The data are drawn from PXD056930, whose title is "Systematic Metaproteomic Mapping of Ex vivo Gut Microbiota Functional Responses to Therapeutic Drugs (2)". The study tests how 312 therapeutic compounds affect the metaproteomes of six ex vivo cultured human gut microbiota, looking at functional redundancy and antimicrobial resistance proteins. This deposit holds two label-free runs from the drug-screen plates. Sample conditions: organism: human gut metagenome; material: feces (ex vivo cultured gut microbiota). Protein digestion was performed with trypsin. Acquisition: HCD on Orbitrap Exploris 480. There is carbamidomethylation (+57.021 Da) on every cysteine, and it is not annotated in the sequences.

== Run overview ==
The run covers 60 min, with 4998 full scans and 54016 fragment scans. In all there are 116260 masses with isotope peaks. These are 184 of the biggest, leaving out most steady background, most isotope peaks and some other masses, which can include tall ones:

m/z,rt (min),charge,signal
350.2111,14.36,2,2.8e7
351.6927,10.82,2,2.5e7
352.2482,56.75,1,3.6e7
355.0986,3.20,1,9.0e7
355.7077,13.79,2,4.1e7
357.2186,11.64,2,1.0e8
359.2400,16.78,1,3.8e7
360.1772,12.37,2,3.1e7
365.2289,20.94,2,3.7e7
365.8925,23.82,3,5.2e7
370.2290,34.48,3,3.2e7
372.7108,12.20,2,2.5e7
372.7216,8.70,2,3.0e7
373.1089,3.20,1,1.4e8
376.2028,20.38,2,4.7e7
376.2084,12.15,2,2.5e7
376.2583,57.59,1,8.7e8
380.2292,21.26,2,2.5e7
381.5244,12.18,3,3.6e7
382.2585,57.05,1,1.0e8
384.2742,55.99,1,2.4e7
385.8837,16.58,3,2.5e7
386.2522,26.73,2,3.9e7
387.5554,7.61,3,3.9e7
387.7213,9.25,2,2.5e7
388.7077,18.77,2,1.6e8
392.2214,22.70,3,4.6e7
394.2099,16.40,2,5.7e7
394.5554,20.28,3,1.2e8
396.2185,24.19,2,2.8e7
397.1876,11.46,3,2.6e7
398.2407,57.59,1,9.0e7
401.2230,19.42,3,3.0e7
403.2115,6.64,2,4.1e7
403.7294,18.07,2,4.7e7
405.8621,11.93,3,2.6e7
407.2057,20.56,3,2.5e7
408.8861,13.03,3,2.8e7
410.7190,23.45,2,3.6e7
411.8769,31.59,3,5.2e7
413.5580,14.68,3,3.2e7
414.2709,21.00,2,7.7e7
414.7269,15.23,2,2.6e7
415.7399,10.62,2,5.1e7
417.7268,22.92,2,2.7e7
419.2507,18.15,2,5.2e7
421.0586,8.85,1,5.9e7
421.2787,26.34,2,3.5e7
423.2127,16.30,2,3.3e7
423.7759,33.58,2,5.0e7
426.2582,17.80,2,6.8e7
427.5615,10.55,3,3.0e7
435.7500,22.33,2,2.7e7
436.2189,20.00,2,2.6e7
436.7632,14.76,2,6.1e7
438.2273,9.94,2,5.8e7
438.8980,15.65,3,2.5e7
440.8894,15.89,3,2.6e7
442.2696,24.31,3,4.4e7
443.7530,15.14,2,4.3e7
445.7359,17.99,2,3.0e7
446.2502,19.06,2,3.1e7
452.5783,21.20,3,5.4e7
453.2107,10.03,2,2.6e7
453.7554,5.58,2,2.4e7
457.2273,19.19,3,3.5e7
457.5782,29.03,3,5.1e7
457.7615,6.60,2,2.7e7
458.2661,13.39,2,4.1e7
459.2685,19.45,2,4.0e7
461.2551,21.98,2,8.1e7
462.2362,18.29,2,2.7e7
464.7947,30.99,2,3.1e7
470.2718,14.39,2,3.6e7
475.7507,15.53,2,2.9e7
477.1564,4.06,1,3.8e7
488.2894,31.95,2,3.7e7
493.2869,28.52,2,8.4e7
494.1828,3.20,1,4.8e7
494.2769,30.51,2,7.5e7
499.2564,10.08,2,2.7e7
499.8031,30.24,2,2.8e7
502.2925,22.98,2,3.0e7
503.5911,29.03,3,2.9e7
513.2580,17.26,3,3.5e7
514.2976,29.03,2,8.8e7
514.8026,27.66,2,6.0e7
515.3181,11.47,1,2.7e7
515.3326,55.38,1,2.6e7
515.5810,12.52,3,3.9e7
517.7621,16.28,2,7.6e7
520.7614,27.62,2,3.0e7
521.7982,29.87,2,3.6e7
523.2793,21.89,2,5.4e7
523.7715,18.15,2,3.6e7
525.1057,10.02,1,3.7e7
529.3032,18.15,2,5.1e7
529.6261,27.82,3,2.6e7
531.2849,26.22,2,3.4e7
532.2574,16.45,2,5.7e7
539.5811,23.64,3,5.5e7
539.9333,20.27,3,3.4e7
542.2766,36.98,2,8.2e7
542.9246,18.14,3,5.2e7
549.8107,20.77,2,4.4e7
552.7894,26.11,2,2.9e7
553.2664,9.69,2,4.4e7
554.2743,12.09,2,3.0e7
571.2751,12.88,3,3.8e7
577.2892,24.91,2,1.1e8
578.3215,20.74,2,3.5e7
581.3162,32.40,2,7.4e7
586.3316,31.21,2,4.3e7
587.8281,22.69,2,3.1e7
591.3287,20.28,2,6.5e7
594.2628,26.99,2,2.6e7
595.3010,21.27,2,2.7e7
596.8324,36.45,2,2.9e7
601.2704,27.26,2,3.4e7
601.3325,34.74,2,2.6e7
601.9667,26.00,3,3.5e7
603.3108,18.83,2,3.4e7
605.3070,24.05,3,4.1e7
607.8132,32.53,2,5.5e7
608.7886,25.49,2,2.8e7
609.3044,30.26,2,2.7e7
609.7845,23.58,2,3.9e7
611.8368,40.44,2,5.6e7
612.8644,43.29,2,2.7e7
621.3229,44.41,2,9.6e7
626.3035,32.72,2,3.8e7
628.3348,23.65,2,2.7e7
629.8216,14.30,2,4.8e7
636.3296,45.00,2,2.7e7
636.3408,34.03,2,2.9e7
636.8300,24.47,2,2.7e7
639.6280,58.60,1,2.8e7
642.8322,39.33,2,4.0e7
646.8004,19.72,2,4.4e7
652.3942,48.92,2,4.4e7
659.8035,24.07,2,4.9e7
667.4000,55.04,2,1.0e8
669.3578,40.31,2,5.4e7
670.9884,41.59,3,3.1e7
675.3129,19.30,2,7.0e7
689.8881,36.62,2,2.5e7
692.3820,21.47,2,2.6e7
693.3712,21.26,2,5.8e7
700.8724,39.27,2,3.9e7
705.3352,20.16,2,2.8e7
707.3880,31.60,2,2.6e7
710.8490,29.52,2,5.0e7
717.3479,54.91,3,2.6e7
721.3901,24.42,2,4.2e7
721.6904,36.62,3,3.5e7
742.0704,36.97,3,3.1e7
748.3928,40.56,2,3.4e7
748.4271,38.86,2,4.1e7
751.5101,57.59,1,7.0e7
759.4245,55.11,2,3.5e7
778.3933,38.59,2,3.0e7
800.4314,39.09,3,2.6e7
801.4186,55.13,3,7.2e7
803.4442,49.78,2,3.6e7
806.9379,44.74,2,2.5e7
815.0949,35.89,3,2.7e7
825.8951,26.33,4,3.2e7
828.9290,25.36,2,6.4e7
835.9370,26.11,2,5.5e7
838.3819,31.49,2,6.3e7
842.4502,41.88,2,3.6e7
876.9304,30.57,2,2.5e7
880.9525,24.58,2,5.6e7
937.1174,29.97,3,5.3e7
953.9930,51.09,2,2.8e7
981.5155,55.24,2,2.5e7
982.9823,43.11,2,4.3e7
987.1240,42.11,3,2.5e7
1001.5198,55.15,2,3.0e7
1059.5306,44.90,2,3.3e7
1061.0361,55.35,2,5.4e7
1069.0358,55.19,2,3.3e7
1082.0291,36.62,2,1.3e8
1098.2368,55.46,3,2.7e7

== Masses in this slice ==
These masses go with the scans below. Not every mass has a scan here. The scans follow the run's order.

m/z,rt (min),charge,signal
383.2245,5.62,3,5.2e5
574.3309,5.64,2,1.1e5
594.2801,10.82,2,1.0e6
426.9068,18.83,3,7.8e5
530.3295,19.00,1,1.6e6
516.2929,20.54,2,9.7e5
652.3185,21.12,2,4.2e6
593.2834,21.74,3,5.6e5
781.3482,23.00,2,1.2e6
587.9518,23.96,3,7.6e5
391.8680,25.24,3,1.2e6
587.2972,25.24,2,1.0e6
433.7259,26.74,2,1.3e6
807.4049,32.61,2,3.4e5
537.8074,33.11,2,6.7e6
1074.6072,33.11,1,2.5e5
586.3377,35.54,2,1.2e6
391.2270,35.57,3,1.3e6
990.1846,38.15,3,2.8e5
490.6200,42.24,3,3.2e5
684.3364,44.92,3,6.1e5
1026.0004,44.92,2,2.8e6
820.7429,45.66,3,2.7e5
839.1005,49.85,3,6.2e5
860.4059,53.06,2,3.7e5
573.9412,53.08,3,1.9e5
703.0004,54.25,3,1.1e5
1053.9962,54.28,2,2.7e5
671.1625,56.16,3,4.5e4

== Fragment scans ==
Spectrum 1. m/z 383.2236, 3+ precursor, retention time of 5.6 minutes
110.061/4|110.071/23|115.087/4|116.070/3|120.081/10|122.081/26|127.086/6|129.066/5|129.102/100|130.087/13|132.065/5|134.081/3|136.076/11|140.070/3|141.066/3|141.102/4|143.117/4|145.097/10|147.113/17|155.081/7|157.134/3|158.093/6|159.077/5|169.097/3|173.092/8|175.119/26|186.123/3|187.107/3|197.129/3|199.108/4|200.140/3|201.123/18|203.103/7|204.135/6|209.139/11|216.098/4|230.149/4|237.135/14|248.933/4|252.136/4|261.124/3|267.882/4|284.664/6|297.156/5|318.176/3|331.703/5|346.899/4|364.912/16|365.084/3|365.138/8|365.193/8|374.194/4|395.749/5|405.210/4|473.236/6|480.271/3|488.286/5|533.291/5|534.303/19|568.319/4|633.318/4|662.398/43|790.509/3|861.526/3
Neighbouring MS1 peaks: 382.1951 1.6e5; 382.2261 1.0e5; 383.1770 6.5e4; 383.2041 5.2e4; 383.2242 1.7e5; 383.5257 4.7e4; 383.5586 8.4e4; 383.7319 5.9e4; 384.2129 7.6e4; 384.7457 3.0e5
Putative peptide: ATNAKPVYKR
Probability correct: 0.99
Ions assigned:
imm. Y: 136.076
a2: 145.097
b2-H2O: 155.081
y1-NH3: 158.093
b2: 173.092
y1: 175.119
y5^2: 331.703
y6^2: 395.749
y8^2: 488.286
y5: 662.398
y7: 861.526

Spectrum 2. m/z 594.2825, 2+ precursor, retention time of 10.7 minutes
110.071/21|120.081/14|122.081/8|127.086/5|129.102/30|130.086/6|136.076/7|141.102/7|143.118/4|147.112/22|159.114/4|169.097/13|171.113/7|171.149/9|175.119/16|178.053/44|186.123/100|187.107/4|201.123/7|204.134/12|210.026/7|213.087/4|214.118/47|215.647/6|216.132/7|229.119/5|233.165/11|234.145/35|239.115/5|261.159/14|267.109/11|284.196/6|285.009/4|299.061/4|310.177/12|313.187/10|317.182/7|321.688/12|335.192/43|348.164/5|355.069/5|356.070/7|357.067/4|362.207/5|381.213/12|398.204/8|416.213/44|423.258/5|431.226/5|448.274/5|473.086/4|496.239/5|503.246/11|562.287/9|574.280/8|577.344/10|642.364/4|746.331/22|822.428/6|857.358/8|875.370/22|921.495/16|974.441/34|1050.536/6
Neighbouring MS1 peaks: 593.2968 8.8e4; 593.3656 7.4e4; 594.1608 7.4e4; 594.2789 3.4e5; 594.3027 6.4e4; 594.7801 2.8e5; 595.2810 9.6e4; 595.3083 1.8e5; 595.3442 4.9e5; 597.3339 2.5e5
Putative peptide: NVVEGDASPDGK
Probability correct: 0.99
Ions assigned:
y1-H2O: 129.102
y1-NH3: 130.086
y1: 147.112
a2: 186.123
y2-NH3: 187.107
VE-CO internal: 201.123
y2: 204.134
PD internal: 213.087
b2: 214.118
VE internal: 229.119
b3: 313.187
y4-H2O: 398.204
y4: 416.213
y5: 503.246
y6: 574.280
y8: 746.331
y9-H2O: 857.358
y9: 875.370
y10: 974.441

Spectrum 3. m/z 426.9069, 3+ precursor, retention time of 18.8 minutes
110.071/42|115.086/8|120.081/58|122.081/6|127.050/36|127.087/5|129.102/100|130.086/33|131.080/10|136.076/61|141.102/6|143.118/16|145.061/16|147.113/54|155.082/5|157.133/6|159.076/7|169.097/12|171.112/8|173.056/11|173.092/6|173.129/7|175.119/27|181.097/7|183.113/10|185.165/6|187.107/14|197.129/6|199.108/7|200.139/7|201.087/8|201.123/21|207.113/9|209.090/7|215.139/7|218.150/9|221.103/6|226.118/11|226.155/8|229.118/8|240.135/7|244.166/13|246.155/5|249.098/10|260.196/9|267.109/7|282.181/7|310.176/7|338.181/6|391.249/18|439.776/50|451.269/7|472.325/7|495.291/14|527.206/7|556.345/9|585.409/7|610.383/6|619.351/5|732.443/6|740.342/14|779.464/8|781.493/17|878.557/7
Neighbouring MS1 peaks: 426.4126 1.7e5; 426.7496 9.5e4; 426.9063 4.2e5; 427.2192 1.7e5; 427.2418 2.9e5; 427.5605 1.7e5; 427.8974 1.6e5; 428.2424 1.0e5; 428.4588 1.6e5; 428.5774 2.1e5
Putative peptide: GDVEPPKGAPALK
Probability correct: 0.99
Ions assigned:
y1-H2O: 129.102
y1-NH3: 130.086
a2: 145.061
y1: 147.113
b2: 173.056
GAP internal: 226.118
APA internal: 240.135
y2: 260.196
PAL internal: 282.181
y8^2: 391.249
y9^2: 439.776
PPKGA internal: 451.269
y10-H2O^2: 495.291
y6: 556.345
y8: 781.493

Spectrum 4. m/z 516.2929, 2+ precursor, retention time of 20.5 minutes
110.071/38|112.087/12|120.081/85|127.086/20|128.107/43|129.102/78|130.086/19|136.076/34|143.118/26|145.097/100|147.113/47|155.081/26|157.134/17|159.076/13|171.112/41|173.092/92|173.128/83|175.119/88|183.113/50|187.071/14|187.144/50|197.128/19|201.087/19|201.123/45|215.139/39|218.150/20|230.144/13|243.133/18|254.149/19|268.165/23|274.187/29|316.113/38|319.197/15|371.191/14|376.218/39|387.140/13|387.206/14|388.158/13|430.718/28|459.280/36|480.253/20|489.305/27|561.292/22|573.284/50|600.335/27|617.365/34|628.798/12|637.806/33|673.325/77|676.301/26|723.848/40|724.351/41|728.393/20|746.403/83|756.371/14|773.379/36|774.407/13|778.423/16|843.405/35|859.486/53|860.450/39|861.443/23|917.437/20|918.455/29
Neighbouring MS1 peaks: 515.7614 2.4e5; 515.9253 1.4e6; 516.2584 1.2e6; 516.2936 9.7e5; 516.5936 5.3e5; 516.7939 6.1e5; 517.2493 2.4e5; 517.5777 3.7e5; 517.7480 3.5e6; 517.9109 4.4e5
Putative peptide: ATLEQLGTAK
Probability correct: 0.99
Ions assigned:
y1-H2O: 129.102
y1-NH3: 130.086
a2: 145.097
y1: 147.113
b2-H2O: 155.081
b2: 173.092
y2-NH3: 201.123
y2: 218.150
b3-H2O: 268.165
y3: 319.197
LEQ internal: 371.191
y4: 376.218
y5: 489.305
y6-NH3: 600.335
y6: 617.365
y7-H2O: 728.393
y7: 746.403
y8: 859.486

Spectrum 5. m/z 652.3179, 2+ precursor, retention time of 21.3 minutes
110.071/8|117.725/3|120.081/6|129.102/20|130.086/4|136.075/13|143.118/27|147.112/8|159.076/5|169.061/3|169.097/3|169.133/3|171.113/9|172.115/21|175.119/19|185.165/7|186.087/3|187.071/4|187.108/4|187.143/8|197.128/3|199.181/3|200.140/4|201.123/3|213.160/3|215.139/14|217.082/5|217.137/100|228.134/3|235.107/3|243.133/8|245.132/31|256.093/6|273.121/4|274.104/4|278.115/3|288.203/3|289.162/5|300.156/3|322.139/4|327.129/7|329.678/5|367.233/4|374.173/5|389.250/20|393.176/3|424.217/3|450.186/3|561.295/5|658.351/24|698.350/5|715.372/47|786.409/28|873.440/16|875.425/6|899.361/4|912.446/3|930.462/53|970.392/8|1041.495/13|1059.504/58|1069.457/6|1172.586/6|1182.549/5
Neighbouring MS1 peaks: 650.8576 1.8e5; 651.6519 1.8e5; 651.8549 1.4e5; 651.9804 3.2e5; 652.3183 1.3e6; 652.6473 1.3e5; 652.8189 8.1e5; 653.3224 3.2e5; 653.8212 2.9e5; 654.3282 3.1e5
Putative peptide: MLEGSAGPGDTIR
Probability correct: 0.99
Ions assigned:
SA internal: 159.076
EG-H2O internal: 169.061
y1: 175.119
EG internal: 187.071
TI-CO internal: 187.143
TI-H2O internal: 197.128
TI internal: 215.139
DT internal: 217.082
a2: 217.137
LE internal: 243.133
b2: 245.132
EGS-H2O internal: 256.093
GSAG internal: 273.121
EGS internal: 274.104
y2: 288.203
LEG internal: 300.156
GPGD internal: 327.129
y6^2: 329.678
b3: 374.173
y3: 389.250
y5: 561.295
y6: 658.351
y7-NH3: 698.350
y7: 715.372
y8: 786.409
y9: 873.440
y10-H2O: 912.446
y10: 930.462
y11-H2O: 1041.495
y11: 1059.504
y12: 1172.586

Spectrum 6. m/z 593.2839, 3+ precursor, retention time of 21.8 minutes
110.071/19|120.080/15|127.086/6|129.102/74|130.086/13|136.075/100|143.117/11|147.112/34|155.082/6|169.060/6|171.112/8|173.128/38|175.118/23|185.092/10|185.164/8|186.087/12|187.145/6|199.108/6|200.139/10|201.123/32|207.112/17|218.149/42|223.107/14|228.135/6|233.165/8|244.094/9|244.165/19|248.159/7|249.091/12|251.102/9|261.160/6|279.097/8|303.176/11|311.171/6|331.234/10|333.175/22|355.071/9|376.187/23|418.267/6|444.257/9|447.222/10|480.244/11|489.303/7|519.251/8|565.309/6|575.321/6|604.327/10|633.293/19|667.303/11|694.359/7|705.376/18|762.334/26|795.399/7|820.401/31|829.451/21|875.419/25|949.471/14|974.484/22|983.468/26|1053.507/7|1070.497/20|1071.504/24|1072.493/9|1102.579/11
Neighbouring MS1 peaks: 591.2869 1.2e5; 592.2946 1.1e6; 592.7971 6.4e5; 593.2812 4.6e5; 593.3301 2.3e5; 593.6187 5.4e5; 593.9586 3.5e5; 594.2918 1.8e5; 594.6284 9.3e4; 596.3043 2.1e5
Putative peptide: M(+15.99)EGDNIKVIENSEGAR
Probability correct: 0.99
Ions assigned:
y1: 175.118
a2: 249.091
y3: 303.176
y5: 519.251
y6: 633.293
y7: 762.334
y8: 875.419
y9: 974.484
y10: 1102.579

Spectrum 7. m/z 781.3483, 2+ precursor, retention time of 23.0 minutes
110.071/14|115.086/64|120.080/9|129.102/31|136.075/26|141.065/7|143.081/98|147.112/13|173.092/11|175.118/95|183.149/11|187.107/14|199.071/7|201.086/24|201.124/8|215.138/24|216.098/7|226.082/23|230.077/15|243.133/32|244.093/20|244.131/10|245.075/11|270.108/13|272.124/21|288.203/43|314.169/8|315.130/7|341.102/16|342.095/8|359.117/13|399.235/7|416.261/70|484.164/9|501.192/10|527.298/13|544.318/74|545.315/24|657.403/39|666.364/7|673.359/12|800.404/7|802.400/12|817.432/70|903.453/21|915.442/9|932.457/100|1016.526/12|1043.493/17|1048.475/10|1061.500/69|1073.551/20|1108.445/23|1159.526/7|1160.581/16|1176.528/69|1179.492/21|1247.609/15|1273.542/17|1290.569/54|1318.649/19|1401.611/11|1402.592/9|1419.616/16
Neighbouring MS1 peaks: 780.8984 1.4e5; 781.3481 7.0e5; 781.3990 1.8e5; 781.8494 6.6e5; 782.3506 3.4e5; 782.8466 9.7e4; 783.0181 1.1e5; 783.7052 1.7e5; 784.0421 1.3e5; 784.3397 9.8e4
Putative peptide: AAENDEDCLQQIR
Probability correct: 0.99
Ions assigned:
a2: 115.086
b2: 143.081
AE-CO internal: 173.092
y1: 175.118
AE internal: 201.086
EN-CO internal: 216.098
EN-H2O internal: 226.082
ND internal: 230.077
EN internal: 244.093
a3: 244.131
DE internal: 245.075
b3: 272.124
y2: 288.203
AEN internal: 315.130
END internal: 359.117
y3-NH3: 399.235
y3: 416.261
b5-NH3: 484.164
b5: 501.192
y4: 544.318
y5: 657.403
y6-NH3: 800.404
y6: 817.432
y7: 932.457
y8-H2O: 1043.493
y8: 1061.500
y9: 1176.528
y10-NH3: 1273.542
y10: 1290.569
y11-H2O: 1401.611
y11-NH3: 1402.592
y11: 1419.616

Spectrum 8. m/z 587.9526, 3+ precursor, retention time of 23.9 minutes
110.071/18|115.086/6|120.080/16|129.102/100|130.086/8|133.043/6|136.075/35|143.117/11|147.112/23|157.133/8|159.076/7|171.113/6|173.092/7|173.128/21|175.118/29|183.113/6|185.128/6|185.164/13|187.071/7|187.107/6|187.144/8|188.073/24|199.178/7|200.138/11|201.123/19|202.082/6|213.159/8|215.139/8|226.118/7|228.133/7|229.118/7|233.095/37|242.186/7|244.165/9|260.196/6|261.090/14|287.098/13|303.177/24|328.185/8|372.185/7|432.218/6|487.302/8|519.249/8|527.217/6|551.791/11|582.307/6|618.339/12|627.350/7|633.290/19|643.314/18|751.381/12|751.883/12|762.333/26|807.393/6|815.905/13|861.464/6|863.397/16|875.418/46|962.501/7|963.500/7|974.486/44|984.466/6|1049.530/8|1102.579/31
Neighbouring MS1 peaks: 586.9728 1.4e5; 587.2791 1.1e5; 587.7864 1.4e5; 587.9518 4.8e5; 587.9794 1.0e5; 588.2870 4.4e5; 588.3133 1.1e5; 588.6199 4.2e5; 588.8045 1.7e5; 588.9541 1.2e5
Relative to scan 6, the neutral mass is about 15.99 Da lighter. The peaks in common include scan 6's y1, y3, y5, y6, y7, y8, y9 and y10.
Putative peptide: MEGDNIKVIENSEGAR
Probability correct: 0.99
Ions assigned:
y1: 175.118
a2: 233.095
b2: 261.090
GDN internal: 287.098
y3: 303.177
y4: 432.218
y5: 519.249
y10^2: 551.791
y6: 633.290
y14^2: 751.381
y14^2 isotope: 751.883
y7: 762.333
y15-NH3^2: 807.393
y15^2: 815.905
y8: 875.418
y9: 974.486
y10: 1102.579

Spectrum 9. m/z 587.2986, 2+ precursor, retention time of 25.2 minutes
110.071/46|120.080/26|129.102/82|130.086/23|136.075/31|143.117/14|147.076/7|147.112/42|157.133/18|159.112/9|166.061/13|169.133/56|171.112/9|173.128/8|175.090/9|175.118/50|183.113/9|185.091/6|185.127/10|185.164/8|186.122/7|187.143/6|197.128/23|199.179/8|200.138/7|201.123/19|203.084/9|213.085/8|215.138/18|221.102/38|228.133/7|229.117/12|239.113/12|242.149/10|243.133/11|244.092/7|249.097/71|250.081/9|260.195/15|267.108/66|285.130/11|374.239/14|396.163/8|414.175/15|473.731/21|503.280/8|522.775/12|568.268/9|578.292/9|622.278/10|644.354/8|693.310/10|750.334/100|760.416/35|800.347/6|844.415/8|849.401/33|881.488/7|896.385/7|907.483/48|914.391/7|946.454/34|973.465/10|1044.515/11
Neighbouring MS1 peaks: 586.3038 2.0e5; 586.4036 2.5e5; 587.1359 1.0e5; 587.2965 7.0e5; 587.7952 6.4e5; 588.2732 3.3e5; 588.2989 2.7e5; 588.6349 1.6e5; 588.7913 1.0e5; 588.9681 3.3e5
Putative peptide: EHFGSLENLK
Probability correct: 0.99
Ions assigned:
imm. H: 110.071
imm. F: 120.080
y1-H2O: 129.102
y1-NH3: 130.086
y1: 147.112
a2: 239.113
b2-H2O: 249.097
y2: 260.195
b2: 267.108
y3: 374.239
b3-H2O: 396.163
b3: 414.175
y4: 503.280
y9^2: 522.775
precursor-H2O^2: 578.292
y7: 760.416
b7: 800.347
b8-H2O: 896.385
y8: 907.483
b8: 914.391
Probably mixed in: IDPVGACVGMR, charge 2, m/z 587.79; its peaks: y1 175.118, b2 229.117, y5 622.278, y6 693.310, y7 750.334, y8 849.401, y9 946.454

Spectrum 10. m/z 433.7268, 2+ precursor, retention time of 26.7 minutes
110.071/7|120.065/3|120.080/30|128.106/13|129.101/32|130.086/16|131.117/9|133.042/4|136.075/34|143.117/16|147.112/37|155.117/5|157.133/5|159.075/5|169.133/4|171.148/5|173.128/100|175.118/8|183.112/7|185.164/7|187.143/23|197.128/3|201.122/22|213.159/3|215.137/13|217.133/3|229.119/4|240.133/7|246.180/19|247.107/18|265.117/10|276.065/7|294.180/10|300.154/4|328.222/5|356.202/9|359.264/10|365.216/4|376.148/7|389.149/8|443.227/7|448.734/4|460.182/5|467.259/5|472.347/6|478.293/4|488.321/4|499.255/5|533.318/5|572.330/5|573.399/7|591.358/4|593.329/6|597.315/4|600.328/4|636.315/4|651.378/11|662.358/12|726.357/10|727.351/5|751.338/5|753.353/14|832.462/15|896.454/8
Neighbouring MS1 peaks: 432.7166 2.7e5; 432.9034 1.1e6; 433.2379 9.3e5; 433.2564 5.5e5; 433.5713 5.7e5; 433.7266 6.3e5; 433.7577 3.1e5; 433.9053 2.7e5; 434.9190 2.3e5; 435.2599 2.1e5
Putative peptide: LCDLAFK
Probability correct: 0.95
Ions assigned:
imm. F: 120.080
y1-H2O: 129.101
y1-NH3: 130.086
imm. C(cam): 133.042
y1: 147.112
y2: 294.180
y3: 365.216
b3: 389.149
y4: 478.293
y5: 593.329
y6: 753.353

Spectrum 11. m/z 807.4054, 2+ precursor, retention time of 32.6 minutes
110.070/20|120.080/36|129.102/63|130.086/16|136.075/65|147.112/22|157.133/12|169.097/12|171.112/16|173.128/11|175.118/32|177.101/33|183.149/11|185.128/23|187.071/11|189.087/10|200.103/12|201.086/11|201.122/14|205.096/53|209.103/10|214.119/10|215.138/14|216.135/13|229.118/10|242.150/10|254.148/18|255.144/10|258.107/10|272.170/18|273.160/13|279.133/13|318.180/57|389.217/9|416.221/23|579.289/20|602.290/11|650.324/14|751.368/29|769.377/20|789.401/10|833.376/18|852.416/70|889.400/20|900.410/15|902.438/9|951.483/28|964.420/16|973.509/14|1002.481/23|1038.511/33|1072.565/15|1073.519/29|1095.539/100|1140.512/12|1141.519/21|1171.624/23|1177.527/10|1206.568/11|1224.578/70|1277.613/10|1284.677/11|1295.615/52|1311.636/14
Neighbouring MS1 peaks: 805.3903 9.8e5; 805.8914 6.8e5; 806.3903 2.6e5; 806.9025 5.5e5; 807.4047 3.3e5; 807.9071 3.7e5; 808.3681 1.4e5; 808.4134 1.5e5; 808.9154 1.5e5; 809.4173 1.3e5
Putative peptide: GFLAEGSVTTAYGSPR at M+1
Probability correct: 0.99
Ions assigned:
imm. F: 120.080
imm. Y: 136.075
LA-CO internal: 157.133
VT-CO internal: 173.128
y1: 175.118
a2: 177.101
LA internal: 185.128
EG internal: 187.071
AE internal: 201.086
VT internal: 201.122
b2: 205.096
y2-NH3: 255.144
AEG internal: 258.107
y2: 272.170
b3: 318.180
b4: 389.217
y4: 416.221
y5: 579.289
y6: 650.324
y7: 751.368
y15-H2O^2: 769.377
y8: 852.416
y9: 951.483
y10: 1038.511
y11: 1095.539
y12-H2O: 1206.568
y12: 1224.578
y13-H2O: 1277.613
y13: 1295.615

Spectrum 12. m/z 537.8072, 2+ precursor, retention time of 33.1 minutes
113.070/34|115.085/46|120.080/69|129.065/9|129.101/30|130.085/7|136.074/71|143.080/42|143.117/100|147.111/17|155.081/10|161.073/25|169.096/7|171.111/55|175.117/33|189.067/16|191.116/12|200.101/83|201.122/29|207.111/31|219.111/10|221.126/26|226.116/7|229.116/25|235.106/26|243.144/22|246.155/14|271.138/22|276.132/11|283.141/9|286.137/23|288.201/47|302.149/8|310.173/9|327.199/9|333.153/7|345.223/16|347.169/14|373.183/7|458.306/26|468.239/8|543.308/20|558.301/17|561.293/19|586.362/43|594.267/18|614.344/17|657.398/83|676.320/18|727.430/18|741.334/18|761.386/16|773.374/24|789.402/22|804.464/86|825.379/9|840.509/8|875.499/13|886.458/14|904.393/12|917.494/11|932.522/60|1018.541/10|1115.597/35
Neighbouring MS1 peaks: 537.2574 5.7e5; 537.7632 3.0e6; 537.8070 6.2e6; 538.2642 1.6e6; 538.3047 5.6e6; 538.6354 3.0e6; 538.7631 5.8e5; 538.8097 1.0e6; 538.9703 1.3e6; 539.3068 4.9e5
Putative peptide: AAGAFAQLVAR
Probability correct: 0.99
Ions assigned:
a2: 115.085
imm. F: 120.080
b2: 143.080
y1: 175.117
b3: 200.101
a4: 243.144
y2: 246.155
b4: 271.138
GAF internal: 276.132
y3: 345.223
FAQ internal: 347.169
y4: 458.306
y5: 586.362
y6: 657.398
y7: 804.464
y8: 875.499
y9: 932.522
Probably mixed in: AVDIVPTKLDGTDLR, charge 3, m/z 538.30; its peaks: b2 171.111, b3 286.137, y2 288.201, y5 561.293, y6 676.320, y7 789.402, y8 917.494, y9 1018.541, y10 1115.597

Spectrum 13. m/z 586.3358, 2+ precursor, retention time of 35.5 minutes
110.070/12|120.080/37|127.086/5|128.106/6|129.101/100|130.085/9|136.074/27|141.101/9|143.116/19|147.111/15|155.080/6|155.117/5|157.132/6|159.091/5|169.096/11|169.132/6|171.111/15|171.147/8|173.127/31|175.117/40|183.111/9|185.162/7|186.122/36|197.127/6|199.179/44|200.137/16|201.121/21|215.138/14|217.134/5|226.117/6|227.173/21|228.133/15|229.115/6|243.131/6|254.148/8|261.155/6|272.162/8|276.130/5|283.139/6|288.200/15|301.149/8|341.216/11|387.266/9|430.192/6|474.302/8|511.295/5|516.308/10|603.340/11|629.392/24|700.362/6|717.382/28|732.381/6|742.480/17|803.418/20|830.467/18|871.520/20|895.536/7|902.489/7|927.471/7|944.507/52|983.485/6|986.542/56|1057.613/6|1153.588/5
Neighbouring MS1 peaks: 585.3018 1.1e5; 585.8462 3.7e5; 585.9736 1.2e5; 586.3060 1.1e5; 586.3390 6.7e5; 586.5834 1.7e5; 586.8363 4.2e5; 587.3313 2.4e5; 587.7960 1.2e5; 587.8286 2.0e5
Putative peptide: GKDELLELVR
Probability correct: 0.99
Ions assigned:
b2-NH3: 169.096
y1: 175.117
b2: 186.122
b3-H2O: 283.139
b3: 301.149
y3: 387.266
b4: 430.192
y4: 516.308
y5: 629.392
y6: 742.480
y7: 871.520
y8: 986.542

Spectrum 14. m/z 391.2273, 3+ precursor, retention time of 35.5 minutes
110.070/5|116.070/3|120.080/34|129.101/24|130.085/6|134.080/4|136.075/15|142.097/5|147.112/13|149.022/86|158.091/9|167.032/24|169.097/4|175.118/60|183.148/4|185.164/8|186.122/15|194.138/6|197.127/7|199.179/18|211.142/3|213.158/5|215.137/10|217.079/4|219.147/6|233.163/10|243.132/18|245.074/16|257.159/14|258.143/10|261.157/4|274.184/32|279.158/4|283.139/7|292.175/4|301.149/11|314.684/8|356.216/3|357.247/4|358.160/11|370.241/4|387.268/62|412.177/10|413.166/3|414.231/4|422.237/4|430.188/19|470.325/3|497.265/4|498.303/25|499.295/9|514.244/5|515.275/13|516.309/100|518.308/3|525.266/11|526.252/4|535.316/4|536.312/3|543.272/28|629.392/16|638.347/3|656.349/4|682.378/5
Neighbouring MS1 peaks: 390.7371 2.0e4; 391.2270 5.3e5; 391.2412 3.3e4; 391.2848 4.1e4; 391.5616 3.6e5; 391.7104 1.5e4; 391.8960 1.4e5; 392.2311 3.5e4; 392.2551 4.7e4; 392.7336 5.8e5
The same neutral mass as scan 13, at another charge and at about the same time. Recurring here: scan 13's b2, b3, b4, y1, y3, y4 and y5.
Putative peptide: GKDELLELVR
Probability correct: 0.99
Ions assigned:
y1-NH3: 158.091
b2-NH3: 169.097
y1: 175.118
LV-CO internal: 185.164
b2: 186.122
y3^2: 194.138
LV internal: 213.158
EL-CO internal: 215.137
DE-CO internal: 217.079
EL internal: 243.132
DE internal: 245.074
y2-NH3: 257.159
y2: 274.184
b3-H2O: 283.139
b3: 301.149
ELL internal: 356.216
DEL internal: 358.160
y3-NH3: 370.241
y3: 387.268
b4-H2O: 412.177
b4-NH3: 413.166
b4: 430.188
y4-H2O: 498.303
a5: 515.275
y4: 516.309
b5-H2O: 525.266
b5: 543.272
y5: 629.392
b6-H2O: 638.347
b6: 656.349

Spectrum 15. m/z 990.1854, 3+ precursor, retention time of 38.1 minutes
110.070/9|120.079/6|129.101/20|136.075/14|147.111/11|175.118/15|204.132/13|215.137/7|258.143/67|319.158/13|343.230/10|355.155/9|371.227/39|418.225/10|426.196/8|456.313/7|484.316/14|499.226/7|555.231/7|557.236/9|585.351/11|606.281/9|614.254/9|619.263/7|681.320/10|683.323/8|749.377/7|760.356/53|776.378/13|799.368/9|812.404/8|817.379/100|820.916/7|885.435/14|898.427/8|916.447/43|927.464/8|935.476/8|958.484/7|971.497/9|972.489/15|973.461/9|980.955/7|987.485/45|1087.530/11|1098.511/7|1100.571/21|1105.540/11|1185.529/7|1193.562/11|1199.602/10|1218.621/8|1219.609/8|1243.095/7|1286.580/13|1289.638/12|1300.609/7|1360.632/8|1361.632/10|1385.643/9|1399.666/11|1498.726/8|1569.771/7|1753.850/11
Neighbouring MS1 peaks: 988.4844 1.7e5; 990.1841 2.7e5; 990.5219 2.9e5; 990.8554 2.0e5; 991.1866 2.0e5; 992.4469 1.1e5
Putative peptide: SGIILTSSAQEKPQEAEVIAVGPGGMVDGK
Probability correct: 0.99
Ions assigned:
y1-H2O: 129.101
y1: 147.111
y2: 204.132
LT internal: 215.137
b3: 258.143
y3: 319.158
a4: 343.230
PQE internal: 355.155
b4: 371.227
y4: 418.225
PQEA internal: 426.196
a5: 456.313
b5: 484.316
PQEAE internal: 555.231
PGGMVD internal: 557.236
b6: 585.351
y6: 606.281
y8: 760.356
y9-H2O: 799.368
b16-NH3^2: 812.404
y9: 817.379
b16^2: 820.916
b17^2: 885.435
y10-H2O: 898.427
y10: 916.447
y11: 987.485
b11: 1087.530
y12: 1100.571
y22^2: 1105.540
y25^2: 1243.095
b15: 1569.771
y18: 1753.850

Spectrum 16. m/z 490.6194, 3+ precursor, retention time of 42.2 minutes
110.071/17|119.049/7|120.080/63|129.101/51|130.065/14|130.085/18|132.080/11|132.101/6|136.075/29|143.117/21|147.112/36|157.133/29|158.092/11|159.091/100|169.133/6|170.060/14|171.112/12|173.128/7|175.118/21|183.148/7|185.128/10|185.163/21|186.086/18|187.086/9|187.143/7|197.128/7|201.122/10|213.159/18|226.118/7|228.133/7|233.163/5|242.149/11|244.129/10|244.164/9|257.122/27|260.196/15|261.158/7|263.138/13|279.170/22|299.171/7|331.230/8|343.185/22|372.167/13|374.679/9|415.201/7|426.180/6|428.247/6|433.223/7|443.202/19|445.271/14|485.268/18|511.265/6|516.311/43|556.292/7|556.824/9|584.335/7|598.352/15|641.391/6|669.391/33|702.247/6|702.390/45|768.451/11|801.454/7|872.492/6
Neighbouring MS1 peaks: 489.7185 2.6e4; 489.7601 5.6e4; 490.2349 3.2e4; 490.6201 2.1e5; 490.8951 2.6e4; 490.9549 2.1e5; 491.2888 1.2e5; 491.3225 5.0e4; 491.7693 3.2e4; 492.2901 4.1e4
Putative peptide: ALDKGLAVWANAIK
Probability correct: 0.99
Ions assigned:
y1-H2O: 129.101
y1-NH3: 130.085
GL-CO internal: 143.117
y1: 147.112
a2: 157.133
AN-CO internal: 158.092
imm. W: 159.091
GL internal: 171.112
b2: 185.128
AN internal: 186.086
GLA internal: 242.149
DK internal: 244.129
ANA internal: 257.122
y2: 260.196
NAI internal: 299.171
y3: 331.230
y6-NH3^2: 343.185
WAN internal: 372.167
b4: 428.247
WANA internal: 443.202
y4: 445.271
b5: 485.268
y5: 516.311
b6: 598.352
a7: 641.391
b7: 669.391
y6: 702.390
b8: 768.451
y7: 801.454
y8: 872.492

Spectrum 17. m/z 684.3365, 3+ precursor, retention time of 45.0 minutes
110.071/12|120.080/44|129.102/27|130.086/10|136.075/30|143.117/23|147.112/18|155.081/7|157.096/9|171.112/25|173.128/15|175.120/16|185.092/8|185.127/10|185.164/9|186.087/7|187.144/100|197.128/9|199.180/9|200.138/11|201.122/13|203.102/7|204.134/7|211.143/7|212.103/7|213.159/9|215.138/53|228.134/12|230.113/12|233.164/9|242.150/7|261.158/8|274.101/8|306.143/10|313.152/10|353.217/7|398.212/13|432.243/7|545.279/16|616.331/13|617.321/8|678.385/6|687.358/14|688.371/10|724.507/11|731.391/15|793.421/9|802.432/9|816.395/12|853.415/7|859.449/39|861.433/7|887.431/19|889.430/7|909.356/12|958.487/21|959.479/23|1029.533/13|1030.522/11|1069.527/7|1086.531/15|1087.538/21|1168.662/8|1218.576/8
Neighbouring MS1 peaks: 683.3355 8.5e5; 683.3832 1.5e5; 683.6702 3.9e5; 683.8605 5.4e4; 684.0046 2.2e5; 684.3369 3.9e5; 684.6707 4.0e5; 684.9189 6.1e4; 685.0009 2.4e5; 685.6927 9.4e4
Putative peptide: TQSAFSDDGLAVGAGLEDLGK
Probability correct: 0.90
Ions assigned:
imm. F: 120.080
y1-H2O: 129.102
y1-NH3: 130.086
y1: 147.112
y2: 204.134
b2-H2O: 212.103
b2: 230.113
y4: 432.243
y7: 731.391
y8: 802.432
y9: 859.449
b9: 909.356
Probably mixed in: TLLGATTGDMGAAAEAAFGGHK, charge 3, m/z 683.00; its peaks: b2 215.138, y4 398.212, y5 545.279, y7 687.358, y8 816.395, y9 887.431, y12 1086.531

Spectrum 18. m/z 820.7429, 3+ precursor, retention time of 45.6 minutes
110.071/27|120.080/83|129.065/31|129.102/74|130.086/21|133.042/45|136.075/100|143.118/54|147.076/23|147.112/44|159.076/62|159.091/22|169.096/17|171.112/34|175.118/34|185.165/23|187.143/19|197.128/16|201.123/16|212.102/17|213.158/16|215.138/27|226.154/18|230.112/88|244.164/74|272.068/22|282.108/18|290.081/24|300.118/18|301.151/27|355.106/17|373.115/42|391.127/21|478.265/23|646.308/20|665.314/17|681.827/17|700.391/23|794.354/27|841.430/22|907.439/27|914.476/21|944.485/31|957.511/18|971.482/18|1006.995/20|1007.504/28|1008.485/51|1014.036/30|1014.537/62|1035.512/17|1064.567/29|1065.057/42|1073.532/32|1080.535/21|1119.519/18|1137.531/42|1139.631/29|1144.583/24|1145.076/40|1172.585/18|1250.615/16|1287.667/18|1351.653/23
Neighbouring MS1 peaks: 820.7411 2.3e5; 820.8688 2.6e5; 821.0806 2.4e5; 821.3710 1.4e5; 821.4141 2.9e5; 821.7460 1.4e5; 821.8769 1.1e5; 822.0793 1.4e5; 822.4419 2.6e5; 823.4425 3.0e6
Putative peptide: TGAAFADYGAHIIHGAANAMYLPK
Probability correct: 0.90
Ions assigned:
imm. H: 110.071
imm. F: 120.080
y1-H2O: 129.102
y1-NH3: 130.086
imm. Y: 136.075
y1: 147.112
b2: 159.076
b3-H2O: 212.102
y2-H2O: 226.154
b3: 230.112
y2: 244.164
b4: 301.151
y18^2: 971.482
y19^2: 1006.995
y19^2 isotope: 1007.504
y20^2: 1080.535
y11: 1172.585
Probably mixed in: ECTLETLEEM(+15.99)LEK, charge 2, m/z 820.87; its peaks: b2 290.081, b3 391.127, y5 665.314, y6 794.354, y7 907.439, y8 1008.485, y9 1137.531, y10 1250.615, y11 1351.653

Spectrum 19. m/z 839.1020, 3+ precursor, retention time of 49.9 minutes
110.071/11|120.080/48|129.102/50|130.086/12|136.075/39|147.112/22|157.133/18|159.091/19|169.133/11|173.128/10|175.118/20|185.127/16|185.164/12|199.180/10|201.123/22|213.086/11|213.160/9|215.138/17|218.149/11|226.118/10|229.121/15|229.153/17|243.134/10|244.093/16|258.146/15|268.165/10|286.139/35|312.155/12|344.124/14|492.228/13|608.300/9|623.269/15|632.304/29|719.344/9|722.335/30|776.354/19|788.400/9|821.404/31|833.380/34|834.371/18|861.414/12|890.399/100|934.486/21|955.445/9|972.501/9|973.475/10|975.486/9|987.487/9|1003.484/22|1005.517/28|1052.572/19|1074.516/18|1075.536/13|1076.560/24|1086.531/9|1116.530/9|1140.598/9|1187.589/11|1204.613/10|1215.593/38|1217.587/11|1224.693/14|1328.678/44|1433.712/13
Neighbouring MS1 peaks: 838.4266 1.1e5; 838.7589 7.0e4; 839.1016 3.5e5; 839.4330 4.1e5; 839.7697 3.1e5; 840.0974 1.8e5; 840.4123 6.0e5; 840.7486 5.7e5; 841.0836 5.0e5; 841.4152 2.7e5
Putative peptide: GADLANSFKPDVIIALGGGSPMDAAK
Probability correct: 0.99
Ions assigned:
imm. F: 120.080
y1-H2O: 129.102
y1-NH3: 130.086
y1: 147.112
y2-NH3: 201.123
y2: 218.149
b3: 244.093
PDV internal: 312.155
PMD internal: 344.124
b12^2: 608.300
y6: 632.304
b8: 776.354
y9: 833.380
y10: 890.399
y11: 1003.484
y12: 1074.516
b11: 1116.530
b12: 1215.593
b13: 1328.678

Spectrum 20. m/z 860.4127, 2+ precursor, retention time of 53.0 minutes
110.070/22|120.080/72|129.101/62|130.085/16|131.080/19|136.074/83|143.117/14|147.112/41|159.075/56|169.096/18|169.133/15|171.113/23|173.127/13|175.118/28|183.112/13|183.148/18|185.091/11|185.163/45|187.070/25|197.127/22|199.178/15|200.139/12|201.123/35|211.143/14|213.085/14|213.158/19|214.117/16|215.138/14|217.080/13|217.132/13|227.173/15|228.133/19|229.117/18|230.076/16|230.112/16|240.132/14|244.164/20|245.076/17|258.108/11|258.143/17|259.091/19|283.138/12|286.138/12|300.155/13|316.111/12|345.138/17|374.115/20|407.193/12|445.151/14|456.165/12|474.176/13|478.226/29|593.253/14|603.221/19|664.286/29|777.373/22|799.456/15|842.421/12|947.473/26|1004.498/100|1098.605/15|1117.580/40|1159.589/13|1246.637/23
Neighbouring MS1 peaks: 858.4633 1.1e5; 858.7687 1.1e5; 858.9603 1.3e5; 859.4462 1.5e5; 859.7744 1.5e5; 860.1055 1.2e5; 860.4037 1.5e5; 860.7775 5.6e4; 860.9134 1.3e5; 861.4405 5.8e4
Putative peptide: SAADEEIGGLIADAMEK
Probability correct: 0.99
Ions assigned:
y1-H2O: 129.101
y1-NH3: 130.085
a2: 131.080
y1: 147.112
b2: 159.075
IGG internal: 228.133
b3: 230.112
y2-H2O: 258.143
ADE internal: 316.111
b4: 345.138
DEE internal: 374.115
y3: 407.193
ADEE internal: 445.151
b5-H2O: 456.165
b5: 474.176
y4: 478.226
y5: 593.253
b6: 603.221
y6: 664.286
y7: 777.373
y9: 947.473
y10: 1004.498
y11: 1117.580
y12: 1246.637

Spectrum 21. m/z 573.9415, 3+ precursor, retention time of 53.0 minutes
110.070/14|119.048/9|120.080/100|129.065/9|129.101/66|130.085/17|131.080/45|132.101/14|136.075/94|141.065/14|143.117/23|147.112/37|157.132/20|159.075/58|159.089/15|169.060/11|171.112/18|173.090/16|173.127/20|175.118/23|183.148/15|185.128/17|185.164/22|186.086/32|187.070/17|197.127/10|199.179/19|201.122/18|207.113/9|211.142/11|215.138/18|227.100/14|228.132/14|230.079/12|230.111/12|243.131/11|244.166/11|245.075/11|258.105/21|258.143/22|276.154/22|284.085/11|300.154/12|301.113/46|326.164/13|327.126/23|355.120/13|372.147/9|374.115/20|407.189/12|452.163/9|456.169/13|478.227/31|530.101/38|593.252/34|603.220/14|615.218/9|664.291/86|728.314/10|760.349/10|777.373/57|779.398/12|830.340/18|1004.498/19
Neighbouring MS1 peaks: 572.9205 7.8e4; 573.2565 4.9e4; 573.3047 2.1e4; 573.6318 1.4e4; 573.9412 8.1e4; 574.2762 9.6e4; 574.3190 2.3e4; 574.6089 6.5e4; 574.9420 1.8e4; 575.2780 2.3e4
The same neutral mass as scan 20, in a different charge state and at about the same time. Shared peaks include that scan's b6, y1, y3, y4, y5, y6, y7 and y10.
Putative peptide: SAADEEIGGLIADAMEK
Probability correct: 0.99
Ions assigned:
y1-H2O: 129.101
y1-NH3: 130.085
a2: 131.080
b2-H2O: 141.065
y1: 147.112
b2: 159.075
IGG internal: 228.132
b3: 230.111
AAD internal: 258.105
y2-H2O: 258.143
y2: 276.154
EIG internal: 300.154
b4-H2O: 327.126
DEE internal: 374.115
y3: 407.189
b5-H2O: 456.169
y4: 478.227
y5: 593.252
b6: 603.220
y6: 664.291
y7-NH3: 760.349
y7: 777.373
b9: 830.340
y10: 1004.498

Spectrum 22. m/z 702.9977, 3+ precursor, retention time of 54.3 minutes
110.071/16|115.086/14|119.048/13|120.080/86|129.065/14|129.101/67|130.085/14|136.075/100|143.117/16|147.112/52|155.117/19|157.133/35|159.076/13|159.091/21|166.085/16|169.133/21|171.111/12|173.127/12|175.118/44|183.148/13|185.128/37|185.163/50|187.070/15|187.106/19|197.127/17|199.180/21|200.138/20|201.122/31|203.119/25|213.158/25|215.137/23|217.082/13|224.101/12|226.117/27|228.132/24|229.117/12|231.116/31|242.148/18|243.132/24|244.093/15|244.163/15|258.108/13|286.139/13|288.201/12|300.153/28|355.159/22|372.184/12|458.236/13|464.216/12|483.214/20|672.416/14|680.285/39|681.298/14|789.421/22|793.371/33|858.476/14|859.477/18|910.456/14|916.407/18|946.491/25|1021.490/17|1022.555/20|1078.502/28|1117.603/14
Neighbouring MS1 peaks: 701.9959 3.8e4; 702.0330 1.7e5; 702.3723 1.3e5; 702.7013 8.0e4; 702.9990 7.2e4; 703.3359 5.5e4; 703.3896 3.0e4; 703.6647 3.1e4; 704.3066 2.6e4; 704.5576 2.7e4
Putative peptide: GAISANSDAEIGDIISEAMDK
Probability correct: 0.90
Ions assigned:
b2: 129.065
y1-H2O: 129.101
y1-NH3: 130.085
y1: 147.112
y4-NH3^2: 224.101
b3: 242.148
y4: 464.216
y6: 680.285
y7: 793.371
b10: 916.407
y9: 1021.490
y10: 1078.502

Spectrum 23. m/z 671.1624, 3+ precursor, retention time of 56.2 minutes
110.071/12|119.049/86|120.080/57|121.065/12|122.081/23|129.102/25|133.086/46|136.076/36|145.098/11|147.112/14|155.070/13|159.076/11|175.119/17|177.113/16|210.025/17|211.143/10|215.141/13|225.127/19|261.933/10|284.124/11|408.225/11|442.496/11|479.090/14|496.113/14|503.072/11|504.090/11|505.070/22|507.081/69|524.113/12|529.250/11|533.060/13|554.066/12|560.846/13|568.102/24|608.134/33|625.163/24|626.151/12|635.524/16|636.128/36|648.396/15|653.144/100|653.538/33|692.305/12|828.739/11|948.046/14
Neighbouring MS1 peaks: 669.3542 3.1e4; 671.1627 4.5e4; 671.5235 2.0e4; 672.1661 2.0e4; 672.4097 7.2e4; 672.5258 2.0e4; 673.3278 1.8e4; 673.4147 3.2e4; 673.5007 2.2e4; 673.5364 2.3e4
Putative peptide: no confident match

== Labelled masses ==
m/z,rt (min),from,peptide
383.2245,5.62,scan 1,ATNAKPVYKR
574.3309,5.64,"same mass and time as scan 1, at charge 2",ATNAKPVYKR
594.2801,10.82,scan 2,NVVEGDASPDGK
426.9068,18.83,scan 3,GDVEPPKGAPALK
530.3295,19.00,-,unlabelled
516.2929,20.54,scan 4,ATLEQLGTAK
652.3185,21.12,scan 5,MLEGSAGPGDTIR
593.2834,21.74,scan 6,M(+15.99)EGDNIKVIENSEGAR
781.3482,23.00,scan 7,AAENDEDCLQQIR
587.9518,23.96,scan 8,MEGDNIKVIENSEGAR
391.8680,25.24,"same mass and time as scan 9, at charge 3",EHFGSLENLK
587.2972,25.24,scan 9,EHFGSLENLK
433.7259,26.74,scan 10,LCDLAFK
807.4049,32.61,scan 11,GFLAEGSVTTAYGSPR at M+1
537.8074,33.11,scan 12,AAGAFAQLVAR
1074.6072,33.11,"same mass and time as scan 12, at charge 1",AAGAFAQLVAR
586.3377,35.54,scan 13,GKDELLELVR
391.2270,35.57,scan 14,GKDELLELVR
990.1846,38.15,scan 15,SGIILTSSAQEKPQEAEVIAVGPGGMVDGK
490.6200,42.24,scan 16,ALDKGLAVWANAIK
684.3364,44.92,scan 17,TQSAFSDDGLAVGAGLEDLGK
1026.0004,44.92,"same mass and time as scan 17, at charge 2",TQSAFSDDGLAVGAGLEDLGK
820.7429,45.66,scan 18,TGAAFADYGAHIIHGAANAMYLPK
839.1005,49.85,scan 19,GADLANSFKPDVIIALGGGSPMDAAK
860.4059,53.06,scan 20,SAADEEIGGLIADAMEK
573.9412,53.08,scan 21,SAADEEIGGLIADAMEK
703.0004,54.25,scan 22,GAISANSDAEIGDIISEAMDK
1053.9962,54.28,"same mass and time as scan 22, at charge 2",GAISANSDAEIGDIISEAMDK
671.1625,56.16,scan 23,unlabelled